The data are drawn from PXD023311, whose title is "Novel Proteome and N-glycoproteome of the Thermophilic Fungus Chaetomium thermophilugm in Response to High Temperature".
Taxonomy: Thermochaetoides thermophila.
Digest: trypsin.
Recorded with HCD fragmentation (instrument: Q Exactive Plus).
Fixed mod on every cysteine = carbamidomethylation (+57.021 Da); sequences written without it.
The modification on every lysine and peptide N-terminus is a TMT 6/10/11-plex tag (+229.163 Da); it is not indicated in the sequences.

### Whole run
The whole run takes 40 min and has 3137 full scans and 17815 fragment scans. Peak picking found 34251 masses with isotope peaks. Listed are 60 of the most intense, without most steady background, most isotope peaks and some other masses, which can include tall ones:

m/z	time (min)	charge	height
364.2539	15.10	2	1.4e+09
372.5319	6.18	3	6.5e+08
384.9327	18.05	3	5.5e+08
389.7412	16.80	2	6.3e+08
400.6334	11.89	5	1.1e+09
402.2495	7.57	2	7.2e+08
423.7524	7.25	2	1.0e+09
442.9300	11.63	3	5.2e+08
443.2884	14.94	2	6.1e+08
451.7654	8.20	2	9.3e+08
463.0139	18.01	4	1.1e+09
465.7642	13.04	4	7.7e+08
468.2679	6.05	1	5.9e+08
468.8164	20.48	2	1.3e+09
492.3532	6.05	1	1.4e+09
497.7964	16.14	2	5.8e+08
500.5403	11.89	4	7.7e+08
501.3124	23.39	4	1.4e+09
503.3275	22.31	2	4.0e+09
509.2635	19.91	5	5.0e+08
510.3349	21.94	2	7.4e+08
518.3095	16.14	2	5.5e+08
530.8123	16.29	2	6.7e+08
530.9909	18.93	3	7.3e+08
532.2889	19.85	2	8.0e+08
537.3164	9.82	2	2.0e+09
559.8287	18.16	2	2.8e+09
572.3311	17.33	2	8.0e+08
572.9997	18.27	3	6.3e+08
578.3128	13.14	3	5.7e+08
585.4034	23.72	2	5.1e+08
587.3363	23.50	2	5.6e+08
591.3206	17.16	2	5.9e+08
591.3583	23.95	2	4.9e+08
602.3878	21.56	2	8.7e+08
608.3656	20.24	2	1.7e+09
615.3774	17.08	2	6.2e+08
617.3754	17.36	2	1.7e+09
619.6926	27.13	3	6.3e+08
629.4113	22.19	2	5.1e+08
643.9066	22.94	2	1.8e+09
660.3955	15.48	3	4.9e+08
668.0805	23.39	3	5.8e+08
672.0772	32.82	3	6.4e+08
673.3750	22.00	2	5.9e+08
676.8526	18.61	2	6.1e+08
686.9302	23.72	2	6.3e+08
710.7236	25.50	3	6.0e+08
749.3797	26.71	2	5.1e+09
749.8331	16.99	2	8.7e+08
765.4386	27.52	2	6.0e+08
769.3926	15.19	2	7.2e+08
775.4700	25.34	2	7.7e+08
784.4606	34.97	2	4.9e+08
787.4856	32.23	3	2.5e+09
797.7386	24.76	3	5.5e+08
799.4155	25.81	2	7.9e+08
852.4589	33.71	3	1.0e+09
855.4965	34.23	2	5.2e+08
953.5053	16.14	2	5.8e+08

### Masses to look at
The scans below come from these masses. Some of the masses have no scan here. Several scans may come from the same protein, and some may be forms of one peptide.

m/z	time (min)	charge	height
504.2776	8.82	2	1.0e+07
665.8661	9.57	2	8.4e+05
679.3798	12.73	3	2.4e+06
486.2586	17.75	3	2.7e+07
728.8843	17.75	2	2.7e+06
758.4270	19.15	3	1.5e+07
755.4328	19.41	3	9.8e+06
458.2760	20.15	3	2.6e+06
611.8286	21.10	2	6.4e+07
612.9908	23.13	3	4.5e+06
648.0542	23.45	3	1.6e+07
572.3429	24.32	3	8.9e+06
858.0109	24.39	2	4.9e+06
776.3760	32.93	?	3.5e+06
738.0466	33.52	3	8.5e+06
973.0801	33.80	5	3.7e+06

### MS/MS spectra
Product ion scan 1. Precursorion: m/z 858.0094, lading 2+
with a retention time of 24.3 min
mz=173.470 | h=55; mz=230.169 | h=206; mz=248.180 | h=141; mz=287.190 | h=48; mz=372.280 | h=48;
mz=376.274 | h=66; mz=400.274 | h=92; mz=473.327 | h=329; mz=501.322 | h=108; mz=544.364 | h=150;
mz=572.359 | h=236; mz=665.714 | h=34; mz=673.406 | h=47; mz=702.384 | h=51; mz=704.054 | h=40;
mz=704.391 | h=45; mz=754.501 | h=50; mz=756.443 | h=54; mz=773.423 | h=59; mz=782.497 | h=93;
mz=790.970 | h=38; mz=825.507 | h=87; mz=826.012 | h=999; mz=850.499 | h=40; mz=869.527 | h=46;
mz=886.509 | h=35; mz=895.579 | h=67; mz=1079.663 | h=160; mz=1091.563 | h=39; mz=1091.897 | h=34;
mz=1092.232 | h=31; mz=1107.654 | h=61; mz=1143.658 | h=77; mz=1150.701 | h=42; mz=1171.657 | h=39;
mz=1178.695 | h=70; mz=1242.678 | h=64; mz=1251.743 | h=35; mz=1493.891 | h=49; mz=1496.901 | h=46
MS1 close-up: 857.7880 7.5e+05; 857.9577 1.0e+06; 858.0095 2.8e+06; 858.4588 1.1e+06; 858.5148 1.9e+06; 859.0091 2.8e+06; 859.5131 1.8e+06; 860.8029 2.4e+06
Annotated peaks:
y1 +K	376.274
y2 +P	473.327
y3 +A	544.364
y4 +E	673.406
y8	1143.658
b1 +G	287.190
b2 +I	400.274
b3 +T	501.322
b4 +A	572.359
b6 +PI	782.497
b7 +L	895.579
b9 +M[+15.9949]E	1171.657
y5-CH4SO	756.443
y6-CH4SO	869.527
y8-CH4SO	1079.663
y9-CH4SO	1150.701
y10-CH4SO	1251.743
b9-CH4SO	1107.654
b10-CH4SO	1178.695
a2	372.280
a6	754.501
precursor-CH4SO++	826.012
intact tag	230.169
Proposed peptides:
  GITAPILM[+15.9949]EAPK: 0.99
Protein: Putative mitochondrial 2-oxodicarboxylate carrier protein (CTHT_0042330, G0SAH7, Chaetomium thermophilum)

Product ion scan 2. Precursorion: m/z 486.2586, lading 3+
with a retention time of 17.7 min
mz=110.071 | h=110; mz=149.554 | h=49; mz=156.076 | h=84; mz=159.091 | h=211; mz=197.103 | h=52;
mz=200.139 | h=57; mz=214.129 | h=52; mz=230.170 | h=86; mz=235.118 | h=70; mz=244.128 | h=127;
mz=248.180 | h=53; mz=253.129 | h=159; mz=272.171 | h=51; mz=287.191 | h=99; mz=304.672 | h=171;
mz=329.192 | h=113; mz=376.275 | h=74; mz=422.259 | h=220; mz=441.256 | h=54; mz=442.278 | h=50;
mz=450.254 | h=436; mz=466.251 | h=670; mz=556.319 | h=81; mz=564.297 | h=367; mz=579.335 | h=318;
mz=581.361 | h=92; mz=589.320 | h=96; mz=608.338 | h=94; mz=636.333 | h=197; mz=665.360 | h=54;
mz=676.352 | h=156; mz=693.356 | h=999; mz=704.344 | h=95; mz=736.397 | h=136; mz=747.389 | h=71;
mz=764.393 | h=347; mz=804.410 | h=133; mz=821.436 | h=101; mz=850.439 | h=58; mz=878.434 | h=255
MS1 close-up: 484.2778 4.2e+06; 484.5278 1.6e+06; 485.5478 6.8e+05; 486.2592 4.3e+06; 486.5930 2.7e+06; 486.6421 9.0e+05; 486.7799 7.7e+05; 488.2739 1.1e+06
Annotated peaks:
y1 +H	156.076
y2 +P	253.129
y4 +GR	466.251
y5 +L	579.335
y8 +GAN	821.436
b1 +G	287.191
b2 +Y	450.254
b3 +W	636.333
b4 +G	693.356
b5 +A	764.393
b6 +N	878.434
y2-H2O	235.118
y6-NH3	676.352
y7-NH3	747.389
y8-NH3	804.410
a2	422.259
a3	608.338
a4	665.360
a5	736.397
a6	850.439
int(GR)	214.129
int(NLGR)	441.256
immonium H	110.071
immonium W	159.091
intact tag	230.170
Proposed peptides:
  GYWGANLGRPH: 0.99
Protein: Small ribosomal subunit protein uS5 (CTHT_0047910, G0SAV4, Chaetomium thermophilum)

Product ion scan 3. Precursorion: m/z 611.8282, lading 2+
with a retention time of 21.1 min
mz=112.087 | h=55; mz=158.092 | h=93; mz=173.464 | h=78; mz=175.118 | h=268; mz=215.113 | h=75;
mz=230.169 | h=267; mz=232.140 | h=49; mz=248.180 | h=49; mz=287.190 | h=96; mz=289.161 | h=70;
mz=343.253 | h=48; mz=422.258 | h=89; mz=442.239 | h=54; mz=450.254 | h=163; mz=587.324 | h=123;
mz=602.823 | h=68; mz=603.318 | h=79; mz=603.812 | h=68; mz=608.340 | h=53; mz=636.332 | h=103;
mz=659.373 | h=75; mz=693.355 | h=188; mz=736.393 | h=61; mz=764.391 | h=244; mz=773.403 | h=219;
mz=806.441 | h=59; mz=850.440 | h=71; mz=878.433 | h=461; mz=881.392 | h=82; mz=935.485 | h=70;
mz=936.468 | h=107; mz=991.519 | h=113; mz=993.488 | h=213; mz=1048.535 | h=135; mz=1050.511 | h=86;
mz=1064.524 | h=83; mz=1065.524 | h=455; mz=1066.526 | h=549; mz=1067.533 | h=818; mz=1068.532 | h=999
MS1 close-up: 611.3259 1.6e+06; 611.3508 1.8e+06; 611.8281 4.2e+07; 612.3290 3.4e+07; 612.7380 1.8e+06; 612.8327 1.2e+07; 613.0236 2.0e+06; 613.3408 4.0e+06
Compared with scan 2, this peptide measures about 234.11 Da lighter. Recurring here: scan 2's b1, b2, b3, b4, b5 and b6. Moved by the same mass: scan 2's y4 to 232.140 (y2 here), y8 to 587.324 (y6 here).
Annotated peaks:
y1 +R	175.118
y2 +G	232.140
y6	587.324
y7 +W	773.403
y8 +Y	936.468
b1 +G	287.190
b2 +Y	450.254
b3 +W	636.332
b4 +G	693.355
b5 +A	764.391
b6 +N	878.433
b7 +L	991.519
b8 +G	1048.535
y1-NH3	158.092
y2-NH3	215.113
y4-NH3	442.239
a2	422.258
a3	608.340
a5	736.393
a6	850.440
precursor-H2O++	602.823
precursor-NH3++	603.318
immonium R-NH3	112.087
intact tag	230.169
Proposed peptides:
  GYWGANLGR: 0.99
Protein: Small ribosomal subunit protein uS5 (CTHT_0047910, G0SAV4, Chaetomium thermophilum)

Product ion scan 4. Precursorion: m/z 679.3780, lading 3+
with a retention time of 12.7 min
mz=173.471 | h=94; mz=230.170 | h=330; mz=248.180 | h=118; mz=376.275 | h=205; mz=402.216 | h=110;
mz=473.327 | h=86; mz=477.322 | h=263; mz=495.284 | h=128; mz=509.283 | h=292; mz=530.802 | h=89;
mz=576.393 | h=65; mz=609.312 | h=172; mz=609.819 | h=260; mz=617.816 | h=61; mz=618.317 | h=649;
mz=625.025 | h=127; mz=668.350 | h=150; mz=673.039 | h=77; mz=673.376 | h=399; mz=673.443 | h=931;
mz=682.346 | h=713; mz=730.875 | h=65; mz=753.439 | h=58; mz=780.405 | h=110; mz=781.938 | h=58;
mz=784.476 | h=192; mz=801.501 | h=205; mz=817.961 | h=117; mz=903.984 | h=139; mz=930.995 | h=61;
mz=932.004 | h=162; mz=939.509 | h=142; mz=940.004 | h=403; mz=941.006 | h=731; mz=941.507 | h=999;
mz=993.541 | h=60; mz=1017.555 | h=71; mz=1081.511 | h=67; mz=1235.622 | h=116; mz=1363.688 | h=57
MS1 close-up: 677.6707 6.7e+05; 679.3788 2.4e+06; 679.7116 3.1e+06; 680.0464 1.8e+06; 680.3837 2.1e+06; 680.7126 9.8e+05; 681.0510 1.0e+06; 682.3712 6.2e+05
Annotated peaks:
y1 +K	376.275
y2 +T	477.322
y3 +V	576.393
y4 +P	673.443
y5 +Q	801.501
y8++ +KEW[+31.9898]	753.439
y9++ +E	817.961
b2 +GD	402.216
b5 +EKE	1017.555
b5++	509.283
b6 +W[+31.9898]	1235.622
b6++	618.317
b7 +Q	1363.688
b7++	682.346
b8++ +P	730.875
b9++ +V	780.405
y5-NH3	784.476
b6-H2O++	609.312
precursor-H2O+++	673.376
intact tag	230.170
Proposed peptides:
  GDEKEW[+31.9898]QPVTK: 0.90
Protein: Small ribosomal subunit protein uS5 (CTHT_0047910, G0SAV4, Chaetomium thermophilum)

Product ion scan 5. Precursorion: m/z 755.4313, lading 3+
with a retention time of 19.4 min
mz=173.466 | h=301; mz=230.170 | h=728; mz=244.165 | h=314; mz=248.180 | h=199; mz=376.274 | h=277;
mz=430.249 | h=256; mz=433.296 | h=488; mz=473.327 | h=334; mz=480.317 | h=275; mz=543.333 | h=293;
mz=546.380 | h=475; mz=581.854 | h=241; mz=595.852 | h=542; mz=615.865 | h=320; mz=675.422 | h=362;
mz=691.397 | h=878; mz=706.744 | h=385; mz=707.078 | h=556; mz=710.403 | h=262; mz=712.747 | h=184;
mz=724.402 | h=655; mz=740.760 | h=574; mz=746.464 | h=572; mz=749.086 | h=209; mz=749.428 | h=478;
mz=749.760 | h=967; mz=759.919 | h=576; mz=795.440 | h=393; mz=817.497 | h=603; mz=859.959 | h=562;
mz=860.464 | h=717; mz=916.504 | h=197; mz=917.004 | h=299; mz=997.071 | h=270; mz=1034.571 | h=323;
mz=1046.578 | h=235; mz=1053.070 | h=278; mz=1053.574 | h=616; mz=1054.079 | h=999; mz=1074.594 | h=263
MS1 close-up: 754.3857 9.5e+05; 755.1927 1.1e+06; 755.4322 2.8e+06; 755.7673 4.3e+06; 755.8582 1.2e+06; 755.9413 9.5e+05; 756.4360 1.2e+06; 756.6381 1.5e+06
Annotated peaks:
y1 +K	376.274
y2 +P	473.327
y4++ +EK	480.317
y11++	860.464
y12++ +L	917.004
b2 +AE	430.249
b3 +L	543.333
precursor-NH3+++	749.086
intact tag	230.170
Proposed peptides:
  AELPGSQEFDEKPK at M+2: 0.45
Protein: Actin interacting protein 3 C-terminal domain-containing protein (CTHT_0015710, G0S222, Chaetomium thermophilum), if the peptide is right

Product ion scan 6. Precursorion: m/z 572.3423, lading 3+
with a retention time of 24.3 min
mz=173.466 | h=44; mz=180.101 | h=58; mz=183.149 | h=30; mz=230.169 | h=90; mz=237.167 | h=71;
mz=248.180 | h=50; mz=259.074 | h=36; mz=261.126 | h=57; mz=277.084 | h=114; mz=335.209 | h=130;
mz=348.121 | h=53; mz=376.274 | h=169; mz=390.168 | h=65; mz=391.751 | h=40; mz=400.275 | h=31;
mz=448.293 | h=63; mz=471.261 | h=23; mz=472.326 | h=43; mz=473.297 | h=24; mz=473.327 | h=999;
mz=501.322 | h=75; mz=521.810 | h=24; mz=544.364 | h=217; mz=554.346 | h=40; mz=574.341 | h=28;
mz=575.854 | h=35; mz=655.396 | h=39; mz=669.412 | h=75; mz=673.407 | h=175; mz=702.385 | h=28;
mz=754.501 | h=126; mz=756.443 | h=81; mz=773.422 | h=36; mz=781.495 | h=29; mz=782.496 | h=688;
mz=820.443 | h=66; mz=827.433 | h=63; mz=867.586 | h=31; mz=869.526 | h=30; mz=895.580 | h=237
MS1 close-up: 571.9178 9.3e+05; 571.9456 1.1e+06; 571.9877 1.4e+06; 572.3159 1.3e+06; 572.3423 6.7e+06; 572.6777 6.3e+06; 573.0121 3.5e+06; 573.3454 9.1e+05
Same neutral mass as scan 1, at another charge and at about the same time. Recurring here: that scan's b2, b3, b6, b7, y1, y2, y3 and y4.
Annotated peaks:
y1 +K	376.274
y2 +P	473.327
y2++	237.167
y3 +A	544.364
y4 +E	673.407
y5 +M[+15.9949]	820.443
b2 +GI	400.275
b3 +T	501.322
b5 +AP	669.412
b6 +I	782.496
b7 +L	895.580
y4-H2O	655.396
y5-CH4SO	756.443
y6-CH4SO	869.526
b4-H2O	554.346
a6	754.501
a7	867.586
int(M[+15.9949]E-H2O)	259.074
int(LM[+15.9949])	261.126
int(M[+15.9949]E)	277.084
int(M[+15.9949]EA)	348.121
int(LM[+15.9949]E)	390.168
int(PILM[+15.9949])	471.261
intact tag	230.169
Proposed peptides:
  GITAPILM[+15.9949]EAPK: 0.99
Protein: Putative mitochondrial 2-oxodicarboxylate carrier protein (CTHT_0042330, G0SAH7, Chaetomium thermophilum)

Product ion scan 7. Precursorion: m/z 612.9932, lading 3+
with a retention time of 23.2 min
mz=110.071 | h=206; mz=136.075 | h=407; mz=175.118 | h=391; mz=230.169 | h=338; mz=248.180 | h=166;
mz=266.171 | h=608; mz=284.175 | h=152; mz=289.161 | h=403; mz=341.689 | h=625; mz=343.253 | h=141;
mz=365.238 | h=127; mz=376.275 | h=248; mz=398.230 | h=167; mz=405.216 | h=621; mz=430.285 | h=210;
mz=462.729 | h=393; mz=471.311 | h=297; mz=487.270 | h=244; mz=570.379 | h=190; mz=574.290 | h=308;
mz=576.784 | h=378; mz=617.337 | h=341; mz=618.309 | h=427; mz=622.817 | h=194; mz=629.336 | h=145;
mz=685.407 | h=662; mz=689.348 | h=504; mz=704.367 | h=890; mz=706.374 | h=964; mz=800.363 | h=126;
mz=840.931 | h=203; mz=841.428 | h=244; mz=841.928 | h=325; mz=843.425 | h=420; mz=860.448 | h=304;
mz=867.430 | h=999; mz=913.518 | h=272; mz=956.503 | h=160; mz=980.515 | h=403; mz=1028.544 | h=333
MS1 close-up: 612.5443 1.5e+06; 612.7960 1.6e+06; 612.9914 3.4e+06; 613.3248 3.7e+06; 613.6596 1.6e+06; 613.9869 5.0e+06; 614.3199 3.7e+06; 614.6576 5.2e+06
Annotated peaks:
y1 +R	175.118
y4++ +SIR	266.171
y6++ +YD	405.216
y7++ +D	462.729
y9++ +LD	576.784
b1 +L	343.253
b2 +Q	471.311
b3 +V	570.379
b4 +D	685.407
b6 +LD	913.518
b7 +D	1028.544
y5-NH3	629.336
immonium Y	136.075
intact tag	230.169
Proposed peptides:
  LQVDLDDYDSIRR: 0.99
Protein: Mannan endo-1,6-alpha-mannosidase (CTHT_0000200, G0RXS3, Chaetomium thermophilum)

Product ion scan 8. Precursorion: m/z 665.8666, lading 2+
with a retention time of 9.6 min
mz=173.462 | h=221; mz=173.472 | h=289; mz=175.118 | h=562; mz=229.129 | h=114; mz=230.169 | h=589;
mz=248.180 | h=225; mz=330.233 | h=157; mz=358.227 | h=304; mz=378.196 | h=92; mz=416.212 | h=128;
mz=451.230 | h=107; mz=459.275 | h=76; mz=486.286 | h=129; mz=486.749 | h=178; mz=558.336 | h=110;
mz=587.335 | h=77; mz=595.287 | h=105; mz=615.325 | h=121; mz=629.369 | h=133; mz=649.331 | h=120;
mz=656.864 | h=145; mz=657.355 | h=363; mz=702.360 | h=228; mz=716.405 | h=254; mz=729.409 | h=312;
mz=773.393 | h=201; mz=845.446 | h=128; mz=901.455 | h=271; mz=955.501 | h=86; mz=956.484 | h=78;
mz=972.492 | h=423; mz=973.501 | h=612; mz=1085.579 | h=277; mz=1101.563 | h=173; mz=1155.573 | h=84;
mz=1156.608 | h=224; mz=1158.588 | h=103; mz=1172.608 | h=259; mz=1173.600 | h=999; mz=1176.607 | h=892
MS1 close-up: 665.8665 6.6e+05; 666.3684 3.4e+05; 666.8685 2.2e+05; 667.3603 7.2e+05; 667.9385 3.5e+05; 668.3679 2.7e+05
Annotated peaks:
y1 +R	175.118
y5	558.336
y6 +A	629.369
y7 +S	716.405
y8 +E	845.446
y9 +Q	973.501
b1 +Q	358.227
b2 +Q	486.286
b3 +E	615.325
b4 +S	702.360
b5 +A	773.393
b6 +Q	901.455
b7 +A	972.492
b8 +L	1085.579
b9 +A	1156.608
y2-NH3	229.129
y9-H2O	955.501
y9-NH3	956.484
a1	330.233
a3	587.335
precursor-H2O++	656.864
precursor-NH3++	657.355
intact tag	230.169
Proposed peptides:
  QQESAQALAR: 0.99
Protein: C2H2-type domain-containing protein (CTHT_0050780, G0SD46, Chaetomium thermophilum)

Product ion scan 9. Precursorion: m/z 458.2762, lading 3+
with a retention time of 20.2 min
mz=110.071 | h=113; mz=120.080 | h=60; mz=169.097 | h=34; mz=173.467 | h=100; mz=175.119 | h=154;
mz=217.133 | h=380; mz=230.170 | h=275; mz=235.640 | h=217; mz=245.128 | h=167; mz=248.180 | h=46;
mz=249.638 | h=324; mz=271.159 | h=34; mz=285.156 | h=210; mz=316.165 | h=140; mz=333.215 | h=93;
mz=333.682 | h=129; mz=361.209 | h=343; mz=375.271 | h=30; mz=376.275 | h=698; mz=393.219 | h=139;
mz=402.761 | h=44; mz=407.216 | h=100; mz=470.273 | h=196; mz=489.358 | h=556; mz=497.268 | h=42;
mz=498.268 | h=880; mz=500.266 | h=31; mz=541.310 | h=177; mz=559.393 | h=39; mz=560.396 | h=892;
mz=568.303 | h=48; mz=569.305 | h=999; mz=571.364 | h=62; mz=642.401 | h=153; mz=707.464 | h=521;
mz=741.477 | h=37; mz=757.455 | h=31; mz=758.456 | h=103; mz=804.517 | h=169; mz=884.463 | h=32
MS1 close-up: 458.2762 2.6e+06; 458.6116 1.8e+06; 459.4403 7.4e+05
Annotated peaks:
y1 +K	376.275
y2 +I	489.358
y3 +A	560.396
y4 +F	707.464
y5 +P	804.517
y5++	402.761
b1 +M	361.209
b2 +H	498.268
b2++	249.638
b3 +A	569.305
b3++	285.156
b4++ +P	333.682
b5++ +F	407.216
b6 +A	884.463
a1	333.215
a2	470.273
a3	541.310
int(AP)	169.097
int(PF-CO)	217.133
int(PF)	245.128
int(APF)	316.165
immonium H	110.071
immonium F	120.080
intact tag	230.170
Proposed peptides:
  MHAPFAIK: 0.99
Protein: C2H2-type domain-containing protein (CTHT_0050780, G0SD46, Chaetomium thermophilum)

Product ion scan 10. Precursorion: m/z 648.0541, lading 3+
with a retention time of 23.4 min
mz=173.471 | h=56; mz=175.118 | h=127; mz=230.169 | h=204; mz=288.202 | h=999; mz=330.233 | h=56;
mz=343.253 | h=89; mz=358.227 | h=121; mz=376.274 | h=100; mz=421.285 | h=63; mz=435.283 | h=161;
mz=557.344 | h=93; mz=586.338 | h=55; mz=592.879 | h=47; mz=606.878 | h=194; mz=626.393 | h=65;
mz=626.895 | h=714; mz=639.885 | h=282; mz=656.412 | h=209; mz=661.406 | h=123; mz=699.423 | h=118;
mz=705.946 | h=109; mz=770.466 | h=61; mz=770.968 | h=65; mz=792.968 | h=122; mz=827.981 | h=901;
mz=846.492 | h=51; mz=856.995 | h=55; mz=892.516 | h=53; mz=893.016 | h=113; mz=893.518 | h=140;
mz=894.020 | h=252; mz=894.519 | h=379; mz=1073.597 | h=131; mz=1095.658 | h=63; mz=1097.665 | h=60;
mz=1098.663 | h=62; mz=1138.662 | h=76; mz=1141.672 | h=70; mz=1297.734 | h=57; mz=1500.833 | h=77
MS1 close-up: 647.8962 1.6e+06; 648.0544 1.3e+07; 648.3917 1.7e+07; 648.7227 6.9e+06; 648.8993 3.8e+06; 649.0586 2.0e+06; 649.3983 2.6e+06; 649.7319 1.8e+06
Annotated peaks:
y1 +R	175.118
y2 +I	288.202
y9	1073.597
y12++ +PGK	792.968
b2 +GA	358.227
b5++ +PGK	435.283
b7++ +PF	557.344
b8++ +V	606.878
b9++ +V	656.412
b10++ +V	705.946
b11++ +E	770.466
b12++ +D	827.981
a2	330.233
intact tag	230.169
b11++ isotope	770.968
Proposed peptides:
  GAPGKPFVVVEDIR: 0.99
Protein: Probable dipeptidyl-aminopeptidase B (CTHT_0073090, G0SHR4, Chaetomium thermophilum)

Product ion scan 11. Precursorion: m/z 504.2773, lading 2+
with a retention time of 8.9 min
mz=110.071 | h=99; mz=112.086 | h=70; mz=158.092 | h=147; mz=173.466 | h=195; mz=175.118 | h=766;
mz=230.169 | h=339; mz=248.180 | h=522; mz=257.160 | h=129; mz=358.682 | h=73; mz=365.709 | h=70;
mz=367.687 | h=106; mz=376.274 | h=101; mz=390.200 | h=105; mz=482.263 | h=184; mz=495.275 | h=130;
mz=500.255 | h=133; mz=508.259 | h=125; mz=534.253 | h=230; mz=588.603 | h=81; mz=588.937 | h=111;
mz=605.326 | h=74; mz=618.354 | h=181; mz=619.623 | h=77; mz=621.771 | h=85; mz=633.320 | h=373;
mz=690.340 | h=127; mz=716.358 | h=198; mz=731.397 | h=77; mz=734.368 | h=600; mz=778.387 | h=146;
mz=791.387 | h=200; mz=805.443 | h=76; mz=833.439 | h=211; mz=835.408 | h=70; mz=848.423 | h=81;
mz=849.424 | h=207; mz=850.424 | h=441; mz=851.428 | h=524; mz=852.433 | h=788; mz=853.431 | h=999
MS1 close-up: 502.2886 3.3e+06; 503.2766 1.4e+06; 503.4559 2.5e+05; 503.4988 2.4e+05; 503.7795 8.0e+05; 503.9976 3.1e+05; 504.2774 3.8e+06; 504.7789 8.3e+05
Annotated peaks:
y1 +R	175.118
y6	618.354
b1 +C	390.200
b3 +GS	534.253
b4 +V	633.320
b5 +T	734.368
b6 +V	833.439
y1-NH3	158.092
y2-NH3	257.160
b5-H2O	716.358
a4	605.326
a6	805.443
precursor-H2O++	495.275
immonium R-NH3	112.086
intact tag	230.169
Proposed peptides:
  CGSVTVR: 0.98
Protein: Small ribosomal subunit protein uS5 (CTHT_0047910, G0SAV4, Chaetomium thermophilum)

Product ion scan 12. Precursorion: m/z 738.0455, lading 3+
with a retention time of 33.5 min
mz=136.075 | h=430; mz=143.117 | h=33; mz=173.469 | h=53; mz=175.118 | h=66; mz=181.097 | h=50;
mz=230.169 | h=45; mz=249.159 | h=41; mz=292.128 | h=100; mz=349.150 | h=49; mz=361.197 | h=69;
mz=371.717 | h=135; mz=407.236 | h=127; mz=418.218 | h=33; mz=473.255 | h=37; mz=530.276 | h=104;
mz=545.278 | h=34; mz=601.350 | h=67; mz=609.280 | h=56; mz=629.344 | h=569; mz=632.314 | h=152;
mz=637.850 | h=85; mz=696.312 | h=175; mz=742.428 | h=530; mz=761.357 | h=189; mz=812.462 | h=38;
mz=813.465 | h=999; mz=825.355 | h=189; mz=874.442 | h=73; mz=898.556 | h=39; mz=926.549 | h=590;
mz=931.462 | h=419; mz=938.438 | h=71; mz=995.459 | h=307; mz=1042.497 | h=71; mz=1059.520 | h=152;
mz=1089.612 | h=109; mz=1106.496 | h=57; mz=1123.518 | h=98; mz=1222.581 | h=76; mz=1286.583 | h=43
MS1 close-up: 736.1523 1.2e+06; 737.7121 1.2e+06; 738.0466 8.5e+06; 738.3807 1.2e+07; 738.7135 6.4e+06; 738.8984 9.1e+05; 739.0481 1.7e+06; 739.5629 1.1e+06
Annotated peaks:
y1 +R	175.118
y2 +W	361.197
y4 +TM[+15.9949]	609.280
y5 +S	696.312
y6 +E	825.355
y7 +L	938.438
y8 +G	995.459
y9 +Q	1123.518
y10 +Y	1286.583
b2 +NE	473.255
b3 +G	530.276
b4 +V	629.344
b5 +L	742.428
b6 +A	813.465
b7 +L	926.549
b8 +Y	1089.612
y4-CH4SO	545.278
y5-CH4SO	632.314
y6-CH4SO	761.357
y7-CH4SO	874.442
y8-CH4SO	931.462
y9-CH4SO	1059.520
y9-NH3	1106.496
y10-CH4SO	1222.581
a4	601.350
a7	898.556
int(YQ)	292.128
int(YQG)	349.150
immonium Y	136.075
intact tag	230.169
Proposed peptides:
  NEGVLALYQGLESTM[+15.9949]WR: 0.99
Protein: Putative mitochondrial 2-oxodicarboxylate carrier protein (CTHT_0042330, G0SAH7, Chaetomium thermophilum)

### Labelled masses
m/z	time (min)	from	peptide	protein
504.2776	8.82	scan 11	CGSVTVR	Small ribosomal subunit protein uS5 (G0SAV4)
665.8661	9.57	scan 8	QQESAQALAR	C2H2-type domain-containing protein (G0SD46)
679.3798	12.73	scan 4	GDEKEW[+31.9898]QPVTK	Small ribosomal subunit protein uS5 (G0SAV4)
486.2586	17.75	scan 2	GYWGANLGRPH	Small ribosomal subunit protein uS5 (G0SAV4)
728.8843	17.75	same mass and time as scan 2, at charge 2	GYWGANLGRPH	Small ribosomal subunit protein uS5 (G0SAV4)
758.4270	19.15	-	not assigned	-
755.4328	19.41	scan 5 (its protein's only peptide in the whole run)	AELPGSQEFDEKPK at M+2 (only a guess)	Actin interacting protein 3 C-terminal domain-containing protein (G0S222), if the peptide is right (rests on one peptide)
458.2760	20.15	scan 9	MHAPFAIK	C2H2-type domain-containing protein (G0SD46)
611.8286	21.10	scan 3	GYWGANLGR	Small ribosomal subunit protein uS5 (G0SAV4)
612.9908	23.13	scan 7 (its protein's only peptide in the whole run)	LQVDLDDYDSIRR	Mannan endo-1,6-alpha-mannosidase (G0RXS3) (rests on one peptide)
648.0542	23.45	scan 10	GAPGKPFVVVEDIR	Probable dipeptidyl-aminopeptidase B (G0SHR4)
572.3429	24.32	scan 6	GITAPILM[+15.9949]EAPK	Putative mitochondrial 2-oxodicarboxylate carrier protein (G0SAH7)
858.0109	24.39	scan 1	GITAPILM[+15.9949]EAPK	Putative mitochondrial 2-oxodicarboxylate carrier protein (G0SAH7)
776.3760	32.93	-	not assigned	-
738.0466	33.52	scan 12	NEGVLALYQGLESTM[+15.9949]WR	Putative mitochondrial 2-oxodicarboxylate carrier protein (G0SAH7)
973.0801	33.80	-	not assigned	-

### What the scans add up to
- Scans 1, 6 and 12: 2 peptides of Putative mitochondrial 2-oxodicarboxylate carrier protein (CTHT_0042330, G0SAH7, Chaetomium thermophilum). These scans cover residues 70-81 and 157-173 of its 299 residues.
- Scans 2, 3, 4 and 11: 4 peptides of Small ribosomal subunit protein uS5 (CTHT_0047910, G0SAV4, Chaetomium thermophilum). These scans cover residues 38-48, 150-160 and 170-176 of its 263 residues.
- Scans 8 and 9: 2 peptides of C2H2-type domain-containing protein (CTHT_0050780, G0SD46, Chaetomium thermophilum). These scans cover residues 267-276 and 655-662 of its 818 residues.